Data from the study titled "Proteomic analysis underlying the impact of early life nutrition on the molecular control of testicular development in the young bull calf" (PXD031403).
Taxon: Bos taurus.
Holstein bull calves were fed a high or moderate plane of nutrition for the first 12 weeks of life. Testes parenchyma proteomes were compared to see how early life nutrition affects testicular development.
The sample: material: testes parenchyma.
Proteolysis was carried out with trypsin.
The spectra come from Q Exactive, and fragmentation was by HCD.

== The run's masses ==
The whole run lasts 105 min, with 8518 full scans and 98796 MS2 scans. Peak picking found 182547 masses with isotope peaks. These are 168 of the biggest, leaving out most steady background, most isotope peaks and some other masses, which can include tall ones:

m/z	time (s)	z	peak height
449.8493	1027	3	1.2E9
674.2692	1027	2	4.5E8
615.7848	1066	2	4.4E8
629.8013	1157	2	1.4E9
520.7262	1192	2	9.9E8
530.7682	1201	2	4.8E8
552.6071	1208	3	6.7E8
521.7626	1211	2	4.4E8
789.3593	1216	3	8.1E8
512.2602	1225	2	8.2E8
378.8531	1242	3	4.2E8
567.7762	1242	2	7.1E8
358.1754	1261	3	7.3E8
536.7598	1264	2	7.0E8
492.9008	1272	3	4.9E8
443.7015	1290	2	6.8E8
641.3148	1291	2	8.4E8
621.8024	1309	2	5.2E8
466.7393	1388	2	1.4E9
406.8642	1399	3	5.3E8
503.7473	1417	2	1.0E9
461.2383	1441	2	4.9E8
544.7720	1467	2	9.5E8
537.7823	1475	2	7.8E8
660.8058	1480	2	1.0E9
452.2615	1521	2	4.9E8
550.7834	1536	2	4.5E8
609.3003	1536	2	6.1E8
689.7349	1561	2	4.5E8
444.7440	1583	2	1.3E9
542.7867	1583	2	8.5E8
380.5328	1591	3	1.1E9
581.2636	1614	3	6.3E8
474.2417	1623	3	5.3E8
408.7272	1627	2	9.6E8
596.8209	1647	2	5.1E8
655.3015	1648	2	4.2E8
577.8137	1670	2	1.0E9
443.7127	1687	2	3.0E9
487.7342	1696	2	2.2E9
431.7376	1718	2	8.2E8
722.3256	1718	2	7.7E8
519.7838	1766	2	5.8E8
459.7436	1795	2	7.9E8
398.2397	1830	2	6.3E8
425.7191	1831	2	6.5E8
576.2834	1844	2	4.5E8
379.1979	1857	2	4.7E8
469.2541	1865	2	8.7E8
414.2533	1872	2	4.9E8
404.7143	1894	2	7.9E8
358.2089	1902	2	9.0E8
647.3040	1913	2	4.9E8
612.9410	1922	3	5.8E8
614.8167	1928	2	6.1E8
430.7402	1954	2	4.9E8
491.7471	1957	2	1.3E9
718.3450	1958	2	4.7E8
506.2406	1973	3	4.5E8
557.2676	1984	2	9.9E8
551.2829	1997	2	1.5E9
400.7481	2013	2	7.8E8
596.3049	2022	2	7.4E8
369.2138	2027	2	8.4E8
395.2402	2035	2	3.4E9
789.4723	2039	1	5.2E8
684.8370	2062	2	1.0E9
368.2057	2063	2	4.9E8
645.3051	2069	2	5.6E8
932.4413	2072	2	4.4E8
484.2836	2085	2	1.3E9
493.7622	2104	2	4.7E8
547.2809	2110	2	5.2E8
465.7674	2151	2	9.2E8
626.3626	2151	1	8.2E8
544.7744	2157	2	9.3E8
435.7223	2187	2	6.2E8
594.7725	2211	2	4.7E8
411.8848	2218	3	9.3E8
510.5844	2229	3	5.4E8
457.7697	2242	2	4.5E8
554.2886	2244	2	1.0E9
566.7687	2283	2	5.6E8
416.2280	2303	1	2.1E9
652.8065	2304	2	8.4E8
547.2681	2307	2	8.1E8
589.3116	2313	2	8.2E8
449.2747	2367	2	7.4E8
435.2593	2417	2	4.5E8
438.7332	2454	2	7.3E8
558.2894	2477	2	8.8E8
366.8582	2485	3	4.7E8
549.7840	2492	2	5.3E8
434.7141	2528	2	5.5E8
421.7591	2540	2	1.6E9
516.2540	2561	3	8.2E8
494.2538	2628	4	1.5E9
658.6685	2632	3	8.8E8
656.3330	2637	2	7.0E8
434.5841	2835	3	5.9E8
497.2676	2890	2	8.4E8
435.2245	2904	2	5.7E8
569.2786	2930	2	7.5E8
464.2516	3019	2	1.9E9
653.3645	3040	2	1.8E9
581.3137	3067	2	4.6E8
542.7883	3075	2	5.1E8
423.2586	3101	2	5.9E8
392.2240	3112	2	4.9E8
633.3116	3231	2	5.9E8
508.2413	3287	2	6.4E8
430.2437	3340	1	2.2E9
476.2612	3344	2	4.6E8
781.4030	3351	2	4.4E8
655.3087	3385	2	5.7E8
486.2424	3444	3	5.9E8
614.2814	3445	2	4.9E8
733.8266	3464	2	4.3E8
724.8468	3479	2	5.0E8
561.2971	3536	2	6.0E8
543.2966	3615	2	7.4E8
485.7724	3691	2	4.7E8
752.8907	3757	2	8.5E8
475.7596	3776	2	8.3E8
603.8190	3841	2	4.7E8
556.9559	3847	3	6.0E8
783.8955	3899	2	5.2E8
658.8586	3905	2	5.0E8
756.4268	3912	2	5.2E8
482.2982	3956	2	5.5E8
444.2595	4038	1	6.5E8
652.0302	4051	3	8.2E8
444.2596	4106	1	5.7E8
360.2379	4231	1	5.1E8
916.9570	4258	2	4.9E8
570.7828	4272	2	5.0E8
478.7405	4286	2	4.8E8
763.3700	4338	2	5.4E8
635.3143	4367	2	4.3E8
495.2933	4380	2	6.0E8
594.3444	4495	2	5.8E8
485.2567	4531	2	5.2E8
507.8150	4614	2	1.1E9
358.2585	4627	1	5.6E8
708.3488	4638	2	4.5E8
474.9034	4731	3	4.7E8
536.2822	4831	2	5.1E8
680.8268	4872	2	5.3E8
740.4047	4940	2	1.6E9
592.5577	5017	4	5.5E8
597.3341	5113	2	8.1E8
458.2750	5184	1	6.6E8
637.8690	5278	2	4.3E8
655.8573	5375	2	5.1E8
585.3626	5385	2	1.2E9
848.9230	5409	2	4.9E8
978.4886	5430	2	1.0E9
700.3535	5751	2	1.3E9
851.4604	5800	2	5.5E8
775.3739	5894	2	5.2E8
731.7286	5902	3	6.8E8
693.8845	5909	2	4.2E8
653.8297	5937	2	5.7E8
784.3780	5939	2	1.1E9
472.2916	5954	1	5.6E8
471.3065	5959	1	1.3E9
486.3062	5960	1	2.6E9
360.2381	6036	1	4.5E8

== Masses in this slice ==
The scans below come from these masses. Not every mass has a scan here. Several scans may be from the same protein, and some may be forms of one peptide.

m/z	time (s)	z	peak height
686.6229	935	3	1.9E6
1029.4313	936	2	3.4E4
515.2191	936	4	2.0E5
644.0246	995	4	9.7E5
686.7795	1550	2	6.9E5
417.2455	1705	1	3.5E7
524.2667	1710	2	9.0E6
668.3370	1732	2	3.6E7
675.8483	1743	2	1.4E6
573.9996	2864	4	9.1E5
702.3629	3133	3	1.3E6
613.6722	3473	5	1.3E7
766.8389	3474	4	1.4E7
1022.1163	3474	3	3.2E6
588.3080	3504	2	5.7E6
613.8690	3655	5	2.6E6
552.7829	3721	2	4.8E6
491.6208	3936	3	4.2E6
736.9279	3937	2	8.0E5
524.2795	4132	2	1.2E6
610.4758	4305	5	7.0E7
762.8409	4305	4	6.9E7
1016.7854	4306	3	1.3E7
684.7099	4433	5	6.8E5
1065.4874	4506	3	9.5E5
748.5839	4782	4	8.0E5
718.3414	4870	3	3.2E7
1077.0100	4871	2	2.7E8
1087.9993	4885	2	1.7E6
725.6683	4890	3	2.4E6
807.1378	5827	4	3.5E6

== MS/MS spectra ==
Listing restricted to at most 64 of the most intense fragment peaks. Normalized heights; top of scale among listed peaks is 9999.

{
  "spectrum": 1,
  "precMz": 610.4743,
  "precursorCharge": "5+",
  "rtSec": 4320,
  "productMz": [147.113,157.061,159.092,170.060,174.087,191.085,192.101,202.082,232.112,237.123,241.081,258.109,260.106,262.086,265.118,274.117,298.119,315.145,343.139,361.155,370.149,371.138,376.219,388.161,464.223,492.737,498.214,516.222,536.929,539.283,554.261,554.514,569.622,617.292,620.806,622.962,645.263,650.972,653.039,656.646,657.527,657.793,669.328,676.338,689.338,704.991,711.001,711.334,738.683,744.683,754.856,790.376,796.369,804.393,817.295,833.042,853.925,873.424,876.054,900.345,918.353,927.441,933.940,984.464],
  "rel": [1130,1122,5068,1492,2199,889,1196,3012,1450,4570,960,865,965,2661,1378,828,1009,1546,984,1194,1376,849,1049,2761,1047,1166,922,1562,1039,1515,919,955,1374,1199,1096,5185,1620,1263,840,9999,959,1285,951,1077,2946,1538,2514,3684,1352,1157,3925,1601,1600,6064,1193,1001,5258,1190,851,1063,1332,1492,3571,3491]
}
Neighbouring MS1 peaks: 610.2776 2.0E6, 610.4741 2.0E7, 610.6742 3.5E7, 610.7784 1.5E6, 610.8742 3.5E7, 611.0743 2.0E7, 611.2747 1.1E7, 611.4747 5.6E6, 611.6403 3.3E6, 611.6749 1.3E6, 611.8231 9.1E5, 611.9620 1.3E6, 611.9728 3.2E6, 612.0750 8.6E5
Potential peptides:
* NSWQEGDTYTC[Carbamidomethyl]VVMHEALHNHYTQK	99%
Fragment ions: 147.113 y1, 376.219 y3, 539.283 y4, 676.338 y5, 790.376 y6, 927.441 y7, 464.223 y7^2, 620.806 y10^2, 689.338 y11^2, 754.856 y12^2, 804.393 y13^2, 853.925 y14^2, 569.622 y14^3, 933.940 y15^2, 622.962 y15^3, 984.464 y16^2, 656.646 y16^3, 711.001 y17^3, 744.683 y18^3, 202.082 b2, 388.161 b3, 516.222 b4, 645.263 b5, 918.353 b8, 370.149 b3-H2O, 371.138 b3-NH3, 498.214 b4-H2O, 900.345 b8-H2O, 174.087 a2, 232.112 int C[Carbamidomethyl]V-CO, 237.123 int TY-CO, 258.109 int QE, 260.106 int C[Carbamidomethyl]V, 262.086 int TC[Carbamidomethyl], 265.118 int TY, 274.117 int SW, 315.145 int WQ, 361.155 int TC[Carbamidomethyl]V, 159.092 W immonium, 711.334 y17^3 iso1

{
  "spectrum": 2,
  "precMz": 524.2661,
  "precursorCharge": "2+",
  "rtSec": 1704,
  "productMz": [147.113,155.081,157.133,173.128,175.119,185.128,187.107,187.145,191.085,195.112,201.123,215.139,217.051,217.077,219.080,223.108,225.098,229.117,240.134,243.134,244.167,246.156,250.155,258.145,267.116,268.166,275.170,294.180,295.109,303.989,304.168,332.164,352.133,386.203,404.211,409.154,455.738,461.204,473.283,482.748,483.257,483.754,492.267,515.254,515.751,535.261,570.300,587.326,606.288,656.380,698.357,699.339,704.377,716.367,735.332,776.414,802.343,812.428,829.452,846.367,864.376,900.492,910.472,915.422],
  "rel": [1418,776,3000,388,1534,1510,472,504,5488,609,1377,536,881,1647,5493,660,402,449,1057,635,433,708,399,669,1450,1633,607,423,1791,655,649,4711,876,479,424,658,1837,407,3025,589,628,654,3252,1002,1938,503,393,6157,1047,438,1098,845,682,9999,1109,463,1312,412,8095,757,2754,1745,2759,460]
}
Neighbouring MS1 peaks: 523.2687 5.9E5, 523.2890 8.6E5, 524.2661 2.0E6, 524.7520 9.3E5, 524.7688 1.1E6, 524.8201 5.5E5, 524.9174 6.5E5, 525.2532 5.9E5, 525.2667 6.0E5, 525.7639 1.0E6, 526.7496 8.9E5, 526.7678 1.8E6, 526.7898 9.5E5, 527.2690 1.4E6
Potential peptides:
* M[Oxidation]ALENGGLAR	99%
Fragment ions: 175.119 y1, 246.156 y2, 473.283 y5, 587.326 y6, 716.367 y7, 829.452 y8, 900.492 y9, 219.080 b2, 332.164 b3, 461.204 b4, 570.300 y6-NH3, 698.357 y7-H2O, 699.339 y7-NH3, 812.428 y8-NH3, 155.081 b2-CH4SO, 268.166 b3-CH4SO, 191.085 a2, 304.168 a3, 492.267 precursor-CH4SO^2, 515.751 precursor-NH3^2, 157.133 int AL-CO, 185.128 int AL, 215.139 int LE-CO, 243.134 int LE

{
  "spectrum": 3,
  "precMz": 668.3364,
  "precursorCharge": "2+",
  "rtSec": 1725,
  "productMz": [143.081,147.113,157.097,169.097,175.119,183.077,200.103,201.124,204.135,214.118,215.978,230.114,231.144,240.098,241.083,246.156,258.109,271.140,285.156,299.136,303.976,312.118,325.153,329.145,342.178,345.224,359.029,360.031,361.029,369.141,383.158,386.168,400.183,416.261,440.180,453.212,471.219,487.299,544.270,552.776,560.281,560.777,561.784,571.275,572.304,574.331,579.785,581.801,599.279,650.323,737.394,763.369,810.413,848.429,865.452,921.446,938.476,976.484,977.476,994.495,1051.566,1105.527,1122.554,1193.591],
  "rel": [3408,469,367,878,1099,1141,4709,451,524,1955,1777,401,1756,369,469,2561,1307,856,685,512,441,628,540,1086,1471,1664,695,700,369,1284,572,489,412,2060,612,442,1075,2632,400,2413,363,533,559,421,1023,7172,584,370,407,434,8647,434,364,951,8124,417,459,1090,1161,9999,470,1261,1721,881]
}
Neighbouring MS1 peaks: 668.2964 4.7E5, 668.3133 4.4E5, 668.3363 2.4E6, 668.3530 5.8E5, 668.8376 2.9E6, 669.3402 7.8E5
Potential peptides:
* AAAQEQYSAAVAR	99%
Fragment ions: 175.119 y1, 246.156 y2, 345.224 y3, 416.261 y4, 487.299 y5, 574.331 y6, 737.394 y7, 865.452 y8, 994.495 y9, 1122.554 y10, 561.784 y10^2, 1193.591 y11, 143.081 b2, 214.118 b3, 342.178 b4, 471.219 b5, 599.279 b6, 848.429 y8-NH3, 976.484 y9-H2O, 977.476 y9-NH3, 1105.527 y10-NH3, 552.776 y10-H2O^2, 325.153 b4-NH3, 453.212 b5-H2O, 200.103 int AQ, 230.114 int SAA, 240.098 int QE-H2O, 258.109 int QE, 271.140 int AAQ, 329.145 int AQE, 386.168 int QEQ, 400.183 int AAQE

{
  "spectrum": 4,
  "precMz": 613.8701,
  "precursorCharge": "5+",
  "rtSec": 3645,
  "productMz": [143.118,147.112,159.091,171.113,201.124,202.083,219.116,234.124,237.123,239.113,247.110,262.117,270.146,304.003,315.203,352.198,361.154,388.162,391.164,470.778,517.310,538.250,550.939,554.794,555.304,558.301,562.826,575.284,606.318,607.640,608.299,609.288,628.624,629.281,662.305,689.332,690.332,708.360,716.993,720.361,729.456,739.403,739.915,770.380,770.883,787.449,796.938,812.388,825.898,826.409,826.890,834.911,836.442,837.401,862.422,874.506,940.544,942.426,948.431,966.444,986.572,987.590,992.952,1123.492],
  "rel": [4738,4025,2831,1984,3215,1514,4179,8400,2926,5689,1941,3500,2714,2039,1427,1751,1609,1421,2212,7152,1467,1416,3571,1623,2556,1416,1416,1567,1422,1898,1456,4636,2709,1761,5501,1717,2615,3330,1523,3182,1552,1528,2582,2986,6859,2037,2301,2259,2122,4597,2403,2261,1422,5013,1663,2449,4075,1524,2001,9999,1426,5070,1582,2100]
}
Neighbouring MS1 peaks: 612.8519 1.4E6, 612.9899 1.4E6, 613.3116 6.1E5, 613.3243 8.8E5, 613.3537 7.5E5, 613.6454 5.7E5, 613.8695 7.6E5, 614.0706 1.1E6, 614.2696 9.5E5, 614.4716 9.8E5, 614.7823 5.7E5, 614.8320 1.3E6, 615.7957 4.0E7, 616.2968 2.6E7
Potential peptides: none found

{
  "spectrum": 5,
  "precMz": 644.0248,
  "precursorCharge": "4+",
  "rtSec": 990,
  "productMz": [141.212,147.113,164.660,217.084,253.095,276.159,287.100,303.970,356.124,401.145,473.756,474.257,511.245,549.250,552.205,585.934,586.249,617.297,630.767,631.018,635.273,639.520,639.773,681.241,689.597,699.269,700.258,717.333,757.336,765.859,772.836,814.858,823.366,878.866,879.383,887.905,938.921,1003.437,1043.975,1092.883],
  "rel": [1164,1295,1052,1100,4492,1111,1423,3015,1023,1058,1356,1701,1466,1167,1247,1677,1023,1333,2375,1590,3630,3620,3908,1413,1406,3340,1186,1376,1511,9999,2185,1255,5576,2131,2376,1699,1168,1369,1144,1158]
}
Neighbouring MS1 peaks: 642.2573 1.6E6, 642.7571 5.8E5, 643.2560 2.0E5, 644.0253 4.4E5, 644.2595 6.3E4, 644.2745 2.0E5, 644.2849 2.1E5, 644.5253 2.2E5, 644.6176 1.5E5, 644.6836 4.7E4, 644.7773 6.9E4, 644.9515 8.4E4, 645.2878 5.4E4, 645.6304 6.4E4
Potential peptides:
* DHSETETQTEEHTEQEKEEEK	90%
Fragment ions: 147.113 y1, 276.159 y2, 772.836 y12^2, 823.366 y13^2, 549.250 y13^3, 253.095 b2, 699.269 b6, 814.858 y13-NH3^2, 878.866 y14-NH3^2, 1043.975 y17-H2O^2, 552.205 b5-H2O, 681.241 b6-H2O, 639.520 precursor-H2O^4, 639.773 precursor-NH3^4, 217.084 int SE

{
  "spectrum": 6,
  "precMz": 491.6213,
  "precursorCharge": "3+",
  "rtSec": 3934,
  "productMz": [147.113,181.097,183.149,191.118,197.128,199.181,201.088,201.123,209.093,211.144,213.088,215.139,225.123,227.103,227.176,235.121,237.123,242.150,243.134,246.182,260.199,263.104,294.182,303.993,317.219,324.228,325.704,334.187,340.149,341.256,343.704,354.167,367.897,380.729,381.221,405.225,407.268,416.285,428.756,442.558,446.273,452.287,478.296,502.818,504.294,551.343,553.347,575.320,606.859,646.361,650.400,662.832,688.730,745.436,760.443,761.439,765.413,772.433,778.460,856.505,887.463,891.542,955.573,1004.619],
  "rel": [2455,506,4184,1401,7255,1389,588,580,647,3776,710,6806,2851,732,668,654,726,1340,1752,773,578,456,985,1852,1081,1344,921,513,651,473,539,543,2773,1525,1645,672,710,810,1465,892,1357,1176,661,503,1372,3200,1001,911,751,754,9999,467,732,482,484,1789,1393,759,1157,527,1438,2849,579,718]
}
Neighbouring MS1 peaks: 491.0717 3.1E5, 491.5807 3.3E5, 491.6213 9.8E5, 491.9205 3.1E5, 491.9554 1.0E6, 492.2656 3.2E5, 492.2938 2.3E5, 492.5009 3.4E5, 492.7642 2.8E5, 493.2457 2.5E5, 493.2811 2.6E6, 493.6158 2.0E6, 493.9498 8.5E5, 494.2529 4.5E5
Potential peptides:
* ELEPLLQPHVAVK	99%
Fragment ions: 147.113 y1, 246.182 y2, 317.219 y3, 416.285 y4, 553.347 y5, 650.400 y6, 325.704 y6^2, 778.460 y7, 891.542 y8, 446.273 y8^2, 1004.619 y9, 502.818 y9^2, 551.343 y10^2, 367.897 y10^3, 243.134 b2, 761.439 y7-NH3, 381.221 y7-NH3^2, 606.859 y11-H2O^2, 225.123 b2-H2O, 354.167 b3-H2O, 215.139 a2, 183.149 int PL-CO, 199.181 int LL-CO, 209.093 int EP-H2O, 211.144 int PL, 227.103 int EP, 227.176 int LL, 235.121 int PH, 242.150 int LQ, 324.228 int PLL, 334.187 int PHV, 405.225 int PHVA, 452.287 int PLLQ, 504.294 int PHVAV

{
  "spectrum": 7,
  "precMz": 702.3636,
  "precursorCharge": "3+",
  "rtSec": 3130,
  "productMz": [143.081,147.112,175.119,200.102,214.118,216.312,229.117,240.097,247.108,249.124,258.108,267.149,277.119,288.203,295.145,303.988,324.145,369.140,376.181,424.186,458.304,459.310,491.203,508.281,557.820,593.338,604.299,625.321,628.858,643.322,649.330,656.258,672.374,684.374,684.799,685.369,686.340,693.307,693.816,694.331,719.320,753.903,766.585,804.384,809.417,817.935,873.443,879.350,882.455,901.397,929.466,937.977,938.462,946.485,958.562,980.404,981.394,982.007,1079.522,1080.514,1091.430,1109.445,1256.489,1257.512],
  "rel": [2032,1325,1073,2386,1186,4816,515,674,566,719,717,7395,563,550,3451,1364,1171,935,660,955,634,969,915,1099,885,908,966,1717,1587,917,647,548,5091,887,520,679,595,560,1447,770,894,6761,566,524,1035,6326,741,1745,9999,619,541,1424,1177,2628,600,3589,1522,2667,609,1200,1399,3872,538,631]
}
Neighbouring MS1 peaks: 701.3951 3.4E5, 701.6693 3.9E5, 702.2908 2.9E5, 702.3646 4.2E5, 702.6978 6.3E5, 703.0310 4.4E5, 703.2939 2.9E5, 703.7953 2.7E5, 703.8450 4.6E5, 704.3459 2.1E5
Relative to scan 3, the neutral mass is about 769.41 Da heavier. Shared peaks include scan 3's b2, b3 and y1. Shifted by that mass, divided by the ion's charge: that scan's y10^2 to 946.485 (y18^2 here).
Potential peptides:
* AAAQEQYSAAVARGESAGLVR	99%
Fragment ions: 175.119 y1, 508.281 y10^2, 557.820 y11^2, 593.338 y12^2, 628.858 y13^2, 672.374 y14^2, 753.903 y15^2, 817.935 y16^2, 882.455 y17^2, 946.485 y18^2, 982.007 y19^2, 143.081 b2, 214.118 b3, 809.417 y16-NH3^2, 873.443 y17-H2O^2, 937.977 y18-NH3^2, 200.102 int AQ, 240.097 int QE-H2O, 258.108 int QE
Probable second peptide in the scan: FFETC[Carbamidomethyl]DLDNDK, 2+, precursor 702.29. Ions: 147.112 y1, 295.145 b2, 376.181 y3, 424.186 b3, 719.320 y6, 879.350 y7, 980.404 y8, 1109.445 y9

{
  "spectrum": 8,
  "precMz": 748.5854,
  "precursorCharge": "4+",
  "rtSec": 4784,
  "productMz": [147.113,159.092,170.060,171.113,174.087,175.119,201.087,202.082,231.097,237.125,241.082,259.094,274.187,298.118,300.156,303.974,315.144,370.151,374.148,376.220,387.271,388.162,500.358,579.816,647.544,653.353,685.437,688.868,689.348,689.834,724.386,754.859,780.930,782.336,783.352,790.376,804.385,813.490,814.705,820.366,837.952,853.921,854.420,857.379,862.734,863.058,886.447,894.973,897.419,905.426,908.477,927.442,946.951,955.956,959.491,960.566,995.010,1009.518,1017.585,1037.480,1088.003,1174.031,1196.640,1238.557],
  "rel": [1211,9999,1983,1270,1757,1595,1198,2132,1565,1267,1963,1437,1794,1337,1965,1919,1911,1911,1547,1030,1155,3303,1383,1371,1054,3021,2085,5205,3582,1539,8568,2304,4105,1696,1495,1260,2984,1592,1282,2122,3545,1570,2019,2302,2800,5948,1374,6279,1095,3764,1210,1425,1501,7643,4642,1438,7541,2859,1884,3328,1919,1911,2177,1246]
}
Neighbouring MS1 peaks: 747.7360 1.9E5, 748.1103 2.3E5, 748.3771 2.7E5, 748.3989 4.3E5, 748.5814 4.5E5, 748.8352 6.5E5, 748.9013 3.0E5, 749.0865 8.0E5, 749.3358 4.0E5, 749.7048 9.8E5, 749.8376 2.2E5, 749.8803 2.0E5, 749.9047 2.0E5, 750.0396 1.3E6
Compared with scan 1, the neutral mass is about 57.02 Da lighter. Recurring here: that scan's y1, y3, y6, y7, y11^2, y12^2, y13^2 and y14^2. Shifted by that mass, divided by the ion's charge: scan 1's y15^2 to 905.426, y16^2 to 955.956.
Potential peptides:
* NSWQEGDTYTCVVMHEALHNHYTQK	99%
Fragment ions: 147.113 y1, 376.220 y3, 790.376 y6, 927.442 y7, 689.348 y11^2, 754.859 y12^2, 804.385 y13^2, 853.921 y14^2, 905.426 y15^2, 955.956 y16^2, 1037.480 y17^2, 1088.003 y18^2, 1174.031 y20^2, 1238.557 y21^2, 202.082 b2, 388.162 b3, 946.951 y16-H2O^2, 370.151 b3-H2O, 174.087 a2, 159.092 W immonium, 854.420 y14^2 iso1

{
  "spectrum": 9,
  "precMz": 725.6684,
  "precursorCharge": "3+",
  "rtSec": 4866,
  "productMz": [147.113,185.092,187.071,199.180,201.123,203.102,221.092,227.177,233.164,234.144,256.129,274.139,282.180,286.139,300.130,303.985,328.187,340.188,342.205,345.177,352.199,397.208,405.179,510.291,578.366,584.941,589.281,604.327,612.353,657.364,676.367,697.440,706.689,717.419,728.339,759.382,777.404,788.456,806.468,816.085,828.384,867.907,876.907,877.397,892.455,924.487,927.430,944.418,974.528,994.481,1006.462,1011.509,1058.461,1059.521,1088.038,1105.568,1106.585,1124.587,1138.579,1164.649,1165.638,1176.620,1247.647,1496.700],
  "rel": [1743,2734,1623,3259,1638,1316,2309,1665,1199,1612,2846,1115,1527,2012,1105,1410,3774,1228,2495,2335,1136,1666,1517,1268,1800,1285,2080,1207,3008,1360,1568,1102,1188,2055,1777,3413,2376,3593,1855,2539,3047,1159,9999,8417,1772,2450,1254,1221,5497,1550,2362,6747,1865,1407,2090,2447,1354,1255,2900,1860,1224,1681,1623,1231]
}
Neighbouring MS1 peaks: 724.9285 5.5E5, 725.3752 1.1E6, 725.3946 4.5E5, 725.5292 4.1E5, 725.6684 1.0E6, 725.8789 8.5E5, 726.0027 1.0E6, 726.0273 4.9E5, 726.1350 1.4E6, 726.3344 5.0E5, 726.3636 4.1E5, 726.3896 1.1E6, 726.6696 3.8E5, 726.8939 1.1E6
Potential peptides:
* YGTTPPQLDADSSYFLYSK, carrying a sodium ion in place of a proton (+21.982 Da) at an undetermined site	90%
Fragment ions: 147.113 y1, 234.144 y2, 397.208 y3, 510.291 y4, 657.364 y5, 994.481 y8, 828.384 y14^2, 876.907 y15^2, 927.430 y16^2, 1006.462 y18^2, 221.092 b2, 867.907 y15-H2O^2, 405.179 b4-H2O

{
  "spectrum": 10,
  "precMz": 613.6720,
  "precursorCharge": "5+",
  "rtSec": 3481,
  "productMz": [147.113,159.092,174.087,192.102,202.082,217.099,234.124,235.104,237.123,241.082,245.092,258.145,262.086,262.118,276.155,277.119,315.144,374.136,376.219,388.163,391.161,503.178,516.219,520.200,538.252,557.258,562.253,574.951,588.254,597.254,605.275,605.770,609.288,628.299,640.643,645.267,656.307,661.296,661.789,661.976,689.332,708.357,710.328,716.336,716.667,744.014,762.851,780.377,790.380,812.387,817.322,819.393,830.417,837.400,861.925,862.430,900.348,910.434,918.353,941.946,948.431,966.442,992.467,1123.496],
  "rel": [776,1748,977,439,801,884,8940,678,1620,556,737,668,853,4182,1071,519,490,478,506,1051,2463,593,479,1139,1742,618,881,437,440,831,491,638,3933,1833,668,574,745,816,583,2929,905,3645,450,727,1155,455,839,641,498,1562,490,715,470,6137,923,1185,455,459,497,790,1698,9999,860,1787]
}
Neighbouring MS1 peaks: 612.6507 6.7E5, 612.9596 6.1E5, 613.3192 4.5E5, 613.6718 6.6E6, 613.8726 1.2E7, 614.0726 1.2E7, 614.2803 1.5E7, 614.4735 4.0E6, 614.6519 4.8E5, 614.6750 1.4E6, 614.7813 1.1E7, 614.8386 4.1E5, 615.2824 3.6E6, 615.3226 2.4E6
Compared with scan 1, this peptide measures about 15.99 Da heavier. Recurring here: scan 1's b3, b4, b5, b8, y1, y3, y6 and y11^2. Shifted by that mass, divided by the ion's charge: that scan's y12^2 to 762.851, y13^2 to 812.387, y14^2 to 861.925, y14^3 to 574.951, y15^2 to 941.946.
Potential peptides:
* NSWQEGDTYTC[Carbamidomethyl]VVM[Oxidation]HEALHNHYTQK	99%
Fragment ions: 147.113 y1, 376.219 y3, 790.380 y6, 689.332 y11^2, 762.851 y12^2, 812.387 y13^2, 861.925 y14^2, 574.951 y14^3, 941.946 y15^2, 628.299 y15^3, 992.467 y16^2, 661.976 y16^3, 716.336 y17^3, 202.082 b2, 388.163 b3, 516.219 b4, 645.267 b5, 817.322 b7, 918.353 b8, 258.145 y2-NH3, 910.434 y7-NH3, 900.348 b8-H2O, 174.087 a2, 159.092 W immonium, 716.667 y17^3 iso1, 862.430 y14^2 iso1
Probable second peptide in the scan: NFEEVAFDEK, 2+, precursor 614.28. Ions: 262.118 b2, 276.155 y2, 391.161 b3, 538.252 y4, 609.288 y5, 708.357 y6, 837.400 y7, 966.442 y8

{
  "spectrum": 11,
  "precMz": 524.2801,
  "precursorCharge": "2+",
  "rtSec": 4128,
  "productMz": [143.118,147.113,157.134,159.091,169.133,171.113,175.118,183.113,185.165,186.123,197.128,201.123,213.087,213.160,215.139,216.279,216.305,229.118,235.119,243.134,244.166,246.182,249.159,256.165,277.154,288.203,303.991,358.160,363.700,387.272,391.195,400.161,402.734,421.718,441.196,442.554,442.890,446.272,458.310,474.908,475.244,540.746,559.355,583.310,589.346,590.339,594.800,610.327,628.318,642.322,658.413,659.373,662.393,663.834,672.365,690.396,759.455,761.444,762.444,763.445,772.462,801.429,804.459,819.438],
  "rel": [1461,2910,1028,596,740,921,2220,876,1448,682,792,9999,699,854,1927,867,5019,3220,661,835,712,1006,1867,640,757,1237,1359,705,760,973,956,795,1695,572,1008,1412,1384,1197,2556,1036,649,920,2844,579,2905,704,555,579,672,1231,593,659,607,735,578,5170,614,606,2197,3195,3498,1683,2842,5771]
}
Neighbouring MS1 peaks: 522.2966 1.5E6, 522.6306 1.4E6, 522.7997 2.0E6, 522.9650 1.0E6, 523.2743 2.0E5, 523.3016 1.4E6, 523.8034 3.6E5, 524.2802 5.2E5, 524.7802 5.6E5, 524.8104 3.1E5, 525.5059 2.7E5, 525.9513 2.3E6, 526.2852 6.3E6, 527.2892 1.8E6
Potential peptides:
* DLETMAVLR	99%
Fragment ions: 175.118 y1, 288.203 y2, 387.272 y3, 458.310 y4, 589.346 y5, 690.396 y6, 819.438 y7, 229.118 b2, 358.160 b3, 801.429 y7-H2O, 441.196 b4-H2O, 201.123 a2
Probable second peptide in the scan: IYNVIGTLR, 2+, precursor 524.81. Ions: 277.154 b2, 391.195 b3, 446.272 y4, 559.355 y5, 772.462 y7

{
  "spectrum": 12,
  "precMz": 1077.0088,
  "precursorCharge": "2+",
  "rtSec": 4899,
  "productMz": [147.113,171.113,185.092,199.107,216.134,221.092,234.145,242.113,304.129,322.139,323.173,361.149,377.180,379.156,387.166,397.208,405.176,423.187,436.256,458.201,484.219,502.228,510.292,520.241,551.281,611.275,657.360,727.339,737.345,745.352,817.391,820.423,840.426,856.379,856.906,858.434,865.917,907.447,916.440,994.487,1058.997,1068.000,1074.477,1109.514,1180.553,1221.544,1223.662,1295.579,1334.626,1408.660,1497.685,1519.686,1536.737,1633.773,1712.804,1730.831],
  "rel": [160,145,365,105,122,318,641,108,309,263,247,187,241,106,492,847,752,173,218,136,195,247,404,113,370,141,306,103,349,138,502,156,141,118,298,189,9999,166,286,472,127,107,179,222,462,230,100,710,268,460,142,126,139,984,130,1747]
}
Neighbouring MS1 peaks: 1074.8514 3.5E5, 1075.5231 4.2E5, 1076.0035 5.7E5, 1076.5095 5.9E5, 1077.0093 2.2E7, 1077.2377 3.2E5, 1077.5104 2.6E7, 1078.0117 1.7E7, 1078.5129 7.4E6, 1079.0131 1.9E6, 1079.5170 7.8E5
Relative to scan 9, the neutral mass is about 21.98 Da lighter. Recurring here: that scan's b2, y1, y2, y3, y4, y5 and y8. Moved by the same mass, divided by the ion's charge: that scan's y14^2 to 817.391, y15^2 to 865.917, y16^2 to 916.440.
Potential peptides:
* YGTTPPQLDADSSYFLYSK	99%
Fragment ions: 147.113 y1, 234.145 y2, 397.208 y3, 510.292 y4, 657.360 y5, 820.423 y6, 907.447 y7, 994.487 y8, 1109.514 y9, 1180.553 y10, 1295.579 y11, 1408.660 y12, 1633.773 y14, 817.391 y14^2, 1730.831 y15, 865.917 y15^2, 916.440 y16^2, 221.092 b2, 322.139 b3, 423.187 b4, 520.241 b5, 745.352 b7, 858.434 b8, 216.134 y2-H2O, 1519.686 y13-NH3, 1712.804 y15-H2O, 856.906 y15-H2O^2, 304.129 b3-H2O, 405.176 b4-H2O, 502.228 b5-H2O, 727.339 b7-H2O, 840.426 b8-H2O, 1068.000 precursor-H2O^2, 171.113 int TP-CO, 199.107 int TP, 323.173 int PPQ, 436.256 int PPQL, 551.281 int PPQLD

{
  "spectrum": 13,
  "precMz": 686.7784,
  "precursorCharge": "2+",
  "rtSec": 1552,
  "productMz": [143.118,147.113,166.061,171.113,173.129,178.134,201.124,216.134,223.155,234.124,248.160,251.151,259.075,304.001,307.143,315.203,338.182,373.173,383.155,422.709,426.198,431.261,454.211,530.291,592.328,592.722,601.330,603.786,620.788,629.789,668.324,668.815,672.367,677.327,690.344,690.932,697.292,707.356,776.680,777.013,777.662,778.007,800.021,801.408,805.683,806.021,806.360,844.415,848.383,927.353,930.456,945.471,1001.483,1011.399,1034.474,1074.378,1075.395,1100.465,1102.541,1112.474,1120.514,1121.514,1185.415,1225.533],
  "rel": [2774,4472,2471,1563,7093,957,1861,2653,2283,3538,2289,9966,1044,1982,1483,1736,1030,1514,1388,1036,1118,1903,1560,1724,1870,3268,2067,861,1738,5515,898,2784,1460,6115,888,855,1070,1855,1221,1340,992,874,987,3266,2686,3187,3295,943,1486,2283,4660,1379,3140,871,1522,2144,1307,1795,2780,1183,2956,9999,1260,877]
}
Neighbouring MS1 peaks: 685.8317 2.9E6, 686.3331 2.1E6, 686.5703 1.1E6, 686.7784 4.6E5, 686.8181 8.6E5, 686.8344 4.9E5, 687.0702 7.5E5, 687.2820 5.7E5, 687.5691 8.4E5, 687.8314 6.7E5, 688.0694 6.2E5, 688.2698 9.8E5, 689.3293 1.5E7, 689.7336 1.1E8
Potential peptides:
* AVQM[Oxidation]DDDQFC[Carbamidomethyl]K	90%
Fragment ions: 147.113 y1, 307.143 y2, 454.211 y3, 697.292 y5, 927.353 y7, 1074.378 y8, 171.113 b2, 1185.415 y9-NH3, 592.722 y9-H2O^2, 143.118 a2
Probable second peptide in the scan: GDVTAEEAAGASPAK, 2+, precursor 687.33. Ions: 315.203 y3, 373.173 b4, 530.291 y6, 601.330 y7, 672.367 y8, 801.408 y9, 930.456 y10, 1001.483 y11, 1102.541 y12

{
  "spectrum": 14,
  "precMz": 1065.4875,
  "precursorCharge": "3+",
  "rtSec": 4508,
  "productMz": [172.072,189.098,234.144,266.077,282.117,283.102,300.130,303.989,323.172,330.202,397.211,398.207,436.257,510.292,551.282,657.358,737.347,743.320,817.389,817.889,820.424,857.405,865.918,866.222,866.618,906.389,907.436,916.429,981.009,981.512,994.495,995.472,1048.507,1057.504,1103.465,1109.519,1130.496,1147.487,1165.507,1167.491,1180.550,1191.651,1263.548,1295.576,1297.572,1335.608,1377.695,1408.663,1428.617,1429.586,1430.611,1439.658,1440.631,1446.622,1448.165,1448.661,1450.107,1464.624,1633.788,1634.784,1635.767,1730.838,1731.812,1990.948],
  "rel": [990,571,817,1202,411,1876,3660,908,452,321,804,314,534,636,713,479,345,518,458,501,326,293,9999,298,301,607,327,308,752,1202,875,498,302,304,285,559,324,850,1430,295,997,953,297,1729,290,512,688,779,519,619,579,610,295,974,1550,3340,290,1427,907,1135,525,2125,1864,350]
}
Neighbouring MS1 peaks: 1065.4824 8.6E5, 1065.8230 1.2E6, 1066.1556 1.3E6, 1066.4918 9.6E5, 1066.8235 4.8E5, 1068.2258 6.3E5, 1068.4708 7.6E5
Against scan 12, the neutral mass is about 1041.44 Da heavier. The peaks in common include that scan's y10, y11, y12, y14, y14^2, y15, y15^2 and y16^2. Moved by the same mass: scan 12's b4 to 1464.624 (b13 here).
Potential peptides:
* NGQPESEDK[Carbamidomethyl]YGTTPPQLDADSSYFLYSK	65%
Fragment ions: 234.144 y2, 397.211 y3, 510.292 y4, 657.358 y5, 820.424 y6, 994.495 y8, 1109.519 y9, 1180.550 y10, 1295.576 y11, 1408.663 y12, 1633.788 y14, 817.389 y14^2, 1730.838 y15, 865.918 y15^2, 916.429 y16^2, 995.472 y18^2, 1448.165 y25^2, 172.072 b2, 300.130 b3, 1464.624 b13, 857.405 y15-NH3^2, 907.436 y16-H2O^2, 1439.658 y25-NH3^2, 282.117 b3-H2O, 283.102 b3-NH3, 1446.622 b13-H2O, 323.172 int PPQ, 436.257 int PPQL, 551.282 int PPQLD, 743.320 int PESEDK[Carbamidomethyl], 817.889 y14^2 iso1, 1448.661 y25^2 iso1, 1634.784 y14 iso1

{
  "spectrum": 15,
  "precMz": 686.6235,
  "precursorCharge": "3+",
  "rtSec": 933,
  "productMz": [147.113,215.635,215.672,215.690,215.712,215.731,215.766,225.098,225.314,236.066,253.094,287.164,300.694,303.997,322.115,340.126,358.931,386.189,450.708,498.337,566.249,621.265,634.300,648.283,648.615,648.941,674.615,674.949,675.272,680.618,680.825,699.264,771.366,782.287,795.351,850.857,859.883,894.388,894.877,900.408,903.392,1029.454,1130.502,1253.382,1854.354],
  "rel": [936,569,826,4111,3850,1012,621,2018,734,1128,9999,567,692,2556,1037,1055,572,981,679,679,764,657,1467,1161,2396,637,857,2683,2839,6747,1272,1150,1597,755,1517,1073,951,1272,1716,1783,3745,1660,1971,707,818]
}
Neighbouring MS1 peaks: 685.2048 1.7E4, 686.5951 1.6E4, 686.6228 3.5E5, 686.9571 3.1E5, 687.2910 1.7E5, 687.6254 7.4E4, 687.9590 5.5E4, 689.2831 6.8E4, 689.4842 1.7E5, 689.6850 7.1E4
Compared with scan 5, the neutral mass is about 515.22 Da lighter. Recurring here: scan 5's b2, b6 and y1.
Potential peptides:
* DHSETETQTEEHTEQEK	99%
Fragment ions: 147.113 y1, 634.300 y5, 771.366 y6, 386.189 y6^2, 900.408 y7, 450.708 y7^2, 1029.454 y8, 1130.502 y9, 795.351 y13^2, 859.883 y14^2, 903.392 y15^2, 648.283 y16^3, 253.094 b2, 340.126 b3, 699.264 b6, 621.265 y10-NH3^2, 894.388 y15-H2O^2, 894.877 y15-NH3^2, 322.115 b3-H2O, 225.098 a2, 680.618 precursor-H2O^3, 648.615 y16^3 iso1

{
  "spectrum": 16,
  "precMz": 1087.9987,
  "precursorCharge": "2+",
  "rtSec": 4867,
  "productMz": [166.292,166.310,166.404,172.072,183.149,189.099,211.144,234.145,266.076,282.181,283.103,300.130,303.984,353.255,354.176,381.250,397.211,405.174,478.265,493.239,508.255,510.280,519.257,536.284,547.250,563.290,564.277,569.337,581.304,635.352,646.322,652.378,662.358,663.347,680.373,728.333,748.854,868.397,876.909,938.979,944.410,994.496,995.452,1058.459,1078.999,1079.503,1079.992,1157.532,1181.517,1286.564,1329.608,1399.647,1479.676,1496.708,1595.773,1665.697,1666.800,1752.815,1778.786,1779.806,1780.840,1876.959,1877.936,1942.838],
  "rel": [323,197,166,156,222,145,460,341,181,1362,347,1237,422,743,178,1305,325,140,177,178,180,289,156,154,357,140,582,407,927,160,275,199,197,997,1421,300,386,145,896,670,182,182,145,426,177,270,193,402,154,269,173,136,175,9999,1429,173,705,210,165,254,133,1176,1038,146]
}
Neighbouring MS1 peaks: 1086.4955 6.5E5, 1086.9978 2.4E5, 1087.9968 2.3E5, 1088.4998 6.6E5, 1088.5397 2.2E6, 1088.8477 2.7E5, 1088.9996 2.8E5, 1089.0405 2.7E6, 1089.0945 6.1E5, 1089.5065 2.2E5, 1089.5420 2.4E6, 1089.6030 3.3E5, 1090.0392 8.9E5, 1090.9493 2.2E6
Potential peptides:
* YGTTPPQLDADSSYFLYSK plus a sodium ion in place of a proton (+21.982 Da), site not determined	40%
Fragment ions: 234.145 y2, 397.211 y3, 994.496 y8, 1752.815 y15, 876.909 y15^2, 995.452 b9, 1181.517 b11, 1665.697 b15, 1778.786 b16, 868.397 y15-NH3^2, 405.174 b4-H2O, 728.333 b7-NH3, 1078.999 precursor-H2O^2, 1079.503 precursor-NH3^2

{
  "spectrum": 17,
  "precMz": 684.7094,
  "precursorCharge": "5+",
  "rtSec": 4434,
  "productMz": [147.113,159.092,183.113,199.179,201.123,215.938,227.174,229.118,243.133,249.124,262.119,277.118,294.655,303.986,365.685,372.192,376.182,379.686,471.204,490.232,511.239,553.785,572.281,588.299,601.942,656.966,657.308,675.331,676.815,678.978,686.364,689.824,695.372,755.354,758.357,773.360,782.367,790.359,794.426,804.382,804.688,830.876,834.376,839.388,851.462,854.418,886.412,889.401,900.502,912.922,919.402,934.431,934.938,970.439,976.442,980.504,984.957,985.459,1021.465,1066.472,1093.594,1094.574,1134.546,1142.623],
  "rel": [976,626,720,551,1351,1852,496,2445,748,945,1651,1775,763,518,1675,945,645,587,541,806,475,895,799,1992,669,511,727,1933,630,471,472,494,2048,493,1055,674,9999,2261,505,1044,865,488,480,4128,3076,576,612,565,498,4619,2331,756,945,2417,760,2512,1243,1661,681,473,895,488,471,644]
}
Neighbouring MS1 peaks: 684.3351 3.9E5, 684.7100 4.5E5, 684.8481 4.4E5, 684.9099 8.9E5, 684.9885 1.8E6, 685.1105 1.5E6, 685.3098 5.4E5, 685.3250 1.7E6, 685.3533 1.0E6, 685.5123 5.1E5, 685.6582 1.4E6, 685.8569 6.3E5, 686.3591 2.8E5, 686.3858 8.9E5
Potential peptides:
* VDRNSWQEGDTYTC[Carbamidomethyl]VVMHEALHN[Deamidated]HYTQK	55%
* VDRNSWQEGDTYTC[Carbamidomethyl]VVMHEALHNHYTQ[Deamidated]K	15%
The fragments leave the site open.
Fragment ions under the best match: 147.113 y1, 689.824 y11^2, 755.354 y12^2, 854.418 y14^2, 934.431 y15^2, 984.957 y16^2, 656.966 y16^3, 1066.472 y17^2, 572.281 b5, 758.357 b6, 379.686 b6^2, 886.412 b7, 773.360 y6-H2O, 976.442 y16-NH3^2, 159.092 W immonium, 934.938 y15^2 iso1, 985.459 y16^2 iso1

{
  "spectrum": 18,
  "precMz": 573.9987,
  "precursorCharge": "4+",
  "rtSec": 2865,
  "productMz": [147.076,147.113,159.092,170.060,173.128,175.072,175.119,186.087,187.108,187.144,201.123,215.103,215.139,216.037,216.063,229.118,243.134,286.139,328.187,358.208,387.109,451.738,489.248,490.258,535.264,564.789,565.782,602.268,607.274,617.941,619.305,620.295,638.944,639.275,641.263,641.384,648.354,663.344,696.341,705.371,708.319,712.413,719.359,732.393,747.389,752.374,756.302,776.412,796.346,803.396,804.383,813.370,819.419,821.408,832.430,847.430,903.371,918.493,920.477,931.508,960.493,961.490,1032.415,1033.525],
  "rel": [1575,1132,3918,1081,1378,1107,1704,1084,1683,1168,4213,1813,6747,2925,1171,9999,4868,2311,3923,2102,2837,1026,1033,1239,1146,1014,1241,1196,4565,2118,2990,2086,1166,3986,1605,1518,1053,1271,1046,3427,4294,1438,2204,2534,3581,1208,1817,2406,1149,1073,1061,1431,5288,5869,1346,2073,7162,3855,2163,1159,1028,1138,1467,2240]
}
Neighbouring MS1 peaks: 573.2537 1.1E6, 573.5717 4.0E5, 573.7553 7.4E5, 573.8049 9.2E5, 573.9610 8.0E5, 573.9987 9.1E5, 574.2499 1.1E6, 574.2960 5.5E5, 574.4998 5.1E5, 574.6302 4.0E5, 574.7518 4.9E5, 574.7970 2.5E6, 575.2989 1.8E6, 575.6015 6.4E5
Potential peptides:
* SSWQEGDHYTC[Carbamidomethyl]AVM[Oxidation]HEALR	60%
Fragment ions: 175.119 y1, 602.268 y15^3, 175.072 b2, 903.371 b15^2, 147.076 a2, 159.092 W immonium
Probable second peptide in the scan: DLVLTPEM[Oxidation]SK, 2+, precursor 574.80. Ions: 147.113 y1, 229.118 b2, 328.187 b3, 607.274 y5, 708.319 y6, 821.408 y7, 920.477 y8

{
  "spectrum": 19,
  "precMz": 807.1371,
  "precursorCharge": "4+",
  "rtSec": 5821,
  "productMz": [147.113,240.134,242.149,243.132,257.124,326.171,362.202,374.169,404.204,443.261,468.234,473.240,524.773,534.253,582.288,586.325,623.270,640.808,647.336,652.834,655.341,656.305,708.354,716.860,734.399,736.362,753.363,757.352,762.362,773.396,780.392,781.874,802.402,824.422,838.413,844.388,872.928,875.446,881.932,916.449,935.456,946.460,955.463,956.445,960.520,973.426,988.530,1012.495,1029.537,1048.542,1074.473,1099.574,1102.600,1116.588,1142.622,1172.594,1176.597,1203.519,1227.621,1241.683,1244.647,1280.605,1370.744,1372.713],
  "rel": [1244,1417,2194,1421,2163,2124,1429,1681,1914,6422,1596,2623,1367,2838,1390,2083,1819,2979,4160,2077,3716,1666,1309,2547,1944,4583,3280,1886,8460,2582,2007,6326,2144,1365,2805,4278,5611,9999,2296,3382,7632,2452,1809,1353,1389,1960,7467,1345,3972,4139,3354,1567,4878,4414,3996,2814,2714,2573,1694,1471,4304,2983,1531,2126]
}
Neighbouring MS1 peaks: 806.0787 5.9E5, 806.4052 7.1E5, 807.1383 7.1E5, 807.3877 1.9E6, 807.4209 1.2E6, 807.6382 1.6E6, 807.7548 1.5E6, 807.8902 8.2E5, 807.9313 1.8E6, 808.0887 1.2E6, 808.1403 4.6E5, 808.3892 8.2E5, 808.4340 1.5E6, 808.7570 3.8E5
Potential peptides:
* HLQM[Oxidation]DIHIFEPQGISFLETESTFM[Oxidation]TNK	99%
Fragment ions: 147.113 y1, 362.202 y3, 656.305 y5, 757.352 y6, 844.388 y7, 973.426 y8, 1074.473 y9, 1203.519 y10, 1280.605 b10, 640.808 b10^2, 753.363 b12^2, 781.874 b13^2, 838.413 b14^2, 881.932 b15^2, 955.463 b16^2, 780.392 y7-CH4SO, 872.928 b15-H2O^2, 946.460 b16-H2O^2
Probable second peptide in the scan: FPEVIINFPDPAQK, 2+, precursor 807.93. Ions: 374.169 b3, 443.261 y4, 473.240 b4, 586.325 b5, 655.341 y6, 802.402 y7, 916.449 y8, 960.520 b8, 1029.537 y9, 1142.622 y10, 1172.594 b10, 1241.683 y11

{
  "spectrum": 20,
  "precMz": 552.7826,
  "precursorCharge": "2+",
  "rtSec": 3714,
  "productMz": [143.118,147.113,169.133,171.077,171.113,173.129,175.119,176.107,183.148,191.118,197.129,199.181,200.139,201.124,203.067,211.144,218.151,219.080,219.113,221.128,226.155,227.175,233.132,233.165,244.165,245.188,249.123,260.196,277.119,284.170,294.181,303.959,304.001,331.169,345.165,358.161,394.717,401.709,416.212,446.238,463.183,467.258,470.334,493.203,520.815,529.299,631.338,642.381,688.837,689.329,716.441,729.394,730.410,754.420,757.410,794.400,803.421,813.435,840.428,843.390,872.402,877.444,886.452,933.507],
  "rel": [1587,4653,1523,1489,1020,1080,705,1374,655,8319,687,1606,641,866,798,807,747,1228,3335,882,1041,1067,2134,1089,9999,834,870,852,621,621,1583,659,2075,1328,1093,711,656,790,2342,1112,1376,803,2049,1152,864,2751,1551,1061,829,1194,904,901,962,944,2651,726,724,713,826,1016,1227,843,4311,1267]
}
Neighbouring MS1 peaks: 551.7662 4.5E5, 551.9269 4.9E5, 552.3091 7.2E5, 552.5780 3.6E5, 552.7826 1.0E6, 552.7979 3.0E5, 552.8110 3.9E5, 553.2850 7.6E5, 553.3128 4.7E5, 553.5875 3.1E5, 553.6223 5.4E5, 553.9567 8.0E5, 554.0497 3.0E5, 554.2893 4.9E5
Potential peptides:
* AFEDIIGDPK	99%
Fragment ions: 147.113 y1, 244.165 y2, 416.212 y4, 529.299 y5, 642.381 y6, 757.410 y7, 886.452 y8, 219.113 b2, 463.183 b4, 226.155 y2-H2O, 843.390 b8-H2O, 191.118 a2, 143.118 int IG-CO, 171.113 int IG, 199.181 int II-CO, 227.175 int II, 249.123 int FE-CO, 277.119 int FE, 358.161 int EDI

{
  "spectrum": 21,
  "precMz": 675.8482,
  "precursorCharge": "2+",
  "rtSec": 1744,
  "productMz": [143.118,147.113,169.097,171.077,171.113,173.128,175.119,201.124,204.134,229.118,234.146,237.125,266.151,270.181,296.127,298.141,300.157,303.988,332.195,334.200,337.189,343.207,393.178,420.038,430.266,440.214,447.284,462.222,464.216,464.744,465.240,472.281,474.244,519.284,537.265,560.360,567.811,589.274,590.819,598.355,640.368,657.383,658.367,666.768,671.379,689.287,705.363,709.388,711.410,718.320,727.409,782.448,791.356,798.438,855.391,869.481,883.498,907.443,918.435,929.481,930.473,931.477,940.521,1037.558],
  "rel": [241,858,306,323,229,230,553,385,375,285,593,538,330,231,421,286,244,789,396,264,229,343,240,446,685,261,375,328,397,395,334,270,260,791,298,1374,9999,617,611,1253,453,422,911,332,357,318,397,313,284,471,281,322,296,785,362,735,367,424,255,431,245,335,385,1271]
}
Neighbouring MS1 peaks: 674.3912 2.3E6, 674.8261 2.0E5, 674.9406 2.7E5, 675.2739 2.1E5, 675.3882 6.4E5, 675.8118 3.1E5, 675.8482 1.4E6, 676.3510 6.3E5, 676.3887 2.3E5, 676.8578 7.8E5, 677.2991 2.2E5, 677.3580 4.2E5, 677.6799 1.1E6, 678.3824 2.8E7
Potential peptides:
* ESPPAAAEPAPVSK	99%
Fragment ions: 147.113 y1, 234.146 y2, 430.266 y4, 598.355 y6, 727.409 y7, 798.438 y8, 869.481 y9, 940.521 y10, 1037.558 y11, 519.284 y11^2, 567.811 y12^2, 709.388 y7-H2O, 296.127 b3-H2O, 393.178 b4-H2O, 464.216 b5-H2O, 169.097 int PA, 266.151 int PPA, 298.141 int AEP, 337.189 int PPAA, 440.214 int PAAAE, 537.265 int PPAAAE

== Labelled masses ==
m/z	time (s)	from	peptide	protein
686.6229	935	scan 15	DHSETETQTEEHTEQEK	OPTN
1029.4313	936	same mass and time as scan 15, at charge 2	DHSETETQTEEHTEQEK	OPTN
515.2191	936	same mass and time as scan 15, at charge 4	DHSETETQTEEHTEQEK	OPTN
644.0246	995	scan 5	DHSETETQTEEHTEQEKEEEK	OPTN
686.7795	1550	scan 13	AVQM[Oxidation]DDDQFC[Carbamidomethyl]K	SIKE1
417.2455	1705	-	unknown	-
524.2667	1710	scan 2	M[Oxidation]ALENGGLAR	ITIH4
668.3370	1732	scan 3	AAAQEQYSAAVAR	ITIH4
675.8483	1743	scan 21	ESPPAAAEPAPVSK	PAK1IP1
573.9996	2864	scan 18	SSWQEGDHYTC[Carbamidomethyl]AVM[Oxidation]HEALR (uncertain)	a variant or close relative of Ig-like domain-containing protein (A0A3Q1M3L6), if the peptide is right
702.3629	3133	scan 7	AAAQEQYSAAVARGESAGLVR	ITIH4
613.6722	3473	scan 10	NSWQEGDTYTC[Carbamidomethyl]VVM[Oxidation]HEALHNHYTQK	Ig-like domain-containing protein (A0A3Q1M3L6)
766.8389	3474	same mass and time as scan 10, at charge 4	NSWQEGDTYTC[Carbamidomethyl]VVM[Oxidation]HEALHNHYTQK	Ig-like domain-containing protein (A0A3Q1M3L6)
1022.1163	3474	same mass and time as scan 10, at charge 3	NSWQEGDTYTC[Carbamidomethyl]VVM[Oxidation]HEALHNHYTQK	Ig-like domain-containing protein (A0A3Q1M3L6)
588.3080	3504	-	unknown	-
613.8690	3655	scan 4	unknown	-
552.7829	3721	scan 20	AFEDIIGDPK	OPTN
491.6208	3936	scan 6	ELEPLLQPHVAVK	UAP1L1
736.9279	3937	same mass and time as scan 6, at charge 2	ELEPLLQPHVAVK	UAP1L1
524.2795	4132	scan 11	DLETMAVLR	OPTN
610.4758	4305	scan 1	NSWQEGDTYTC[Carbamidomethyl]VVMHEALHNHYTQK	Ig-like domain-containing protein (A0A3Q1M3L6)
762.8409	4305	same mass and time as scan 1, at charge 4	NSWQEGDTYTC[Carbamidomethyl]VVMHEALHNHYTQK	Ig-like domain-containing protein (A0A3Q1M3L6)
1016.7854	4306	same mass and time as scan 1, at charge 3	NSWQEGDTYTC[Carbamidomethyl]VVMHEALHNHYTQK	Ig-like domain-containing protein (A0A3Q1M3L6)
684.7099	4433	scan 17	VDRNSWQEGDTYTC[Carbamidomethyl]VVMHEALHN[Deamidated]HYTQK (uncertain)	Ig-like domain-containing protein (A0A3Q1M3L6), if the peptide is right
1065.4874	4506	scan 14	NGQPESEDK[Carbamidomethyl]YGTTPPQLDADSSYFLYSK (uncertain)	Ig-like domain-containing protein (A0A3Q1M3L6), if the peptide is right
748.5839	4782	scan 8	NSWQEGDTYTCVVMHEALHNHYTQK	Ig-like domain-containing protein (A0A3Q1M3L6)
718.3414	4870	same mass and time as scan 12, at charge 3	YGTTPPQLDADSSYFLYSK	Ig-like domain-containing protein (A0A3Q1M3L6)
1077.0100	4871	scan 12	YGTTPPQLDADSSYFLYSK	Ig-like domain-containing protein (A0A3Q1M3L6)
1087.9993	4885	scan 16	YGTTPPQLDADSSYFLYSK with a sodium ion in place of a proton (+21.982 Da) (unlocalised) (only a guess)	Ig-like domain-containing protein (A0A3Q1M3L6), if the peptide is right
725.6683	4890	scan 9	YGTTPPQLDADSSYFLYSK plus a sodium ion in place of a proton (+21.982 Da), site not determined	Ig-like domain-containing protein (A0A3Q1M3L6)
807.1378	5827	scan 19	HLQM[Oxidation]DIHIFEPQGISFLETESTFM[Oxidation]TNK	ITIH4

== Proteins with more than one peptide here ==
- Scans 1, 8, 9, 10 and 12: 2 peptides of Ig-like domain-containing protein (A0A3Q1M3L6). These scans cover residues 299-317 and 323-347 of its 425 residues. Scans 14, 16, 17 and 18 may belong here too.
- Scans 2, 3, 7 and 19: 4 peptides of Inter-alpha-trypsin inhibitor heavy chain H4 (ITIH4, Q3T052). These scans cover residues 100-120, 172-198 and 430-439 of its 916 residues.
- Scans 5, 11, 15 and 20: 4 peptides of Optineurin (OPTN, Q3ZC32). These scans cover residues 121-130, 264-284 and 451-459 of its 573 residues.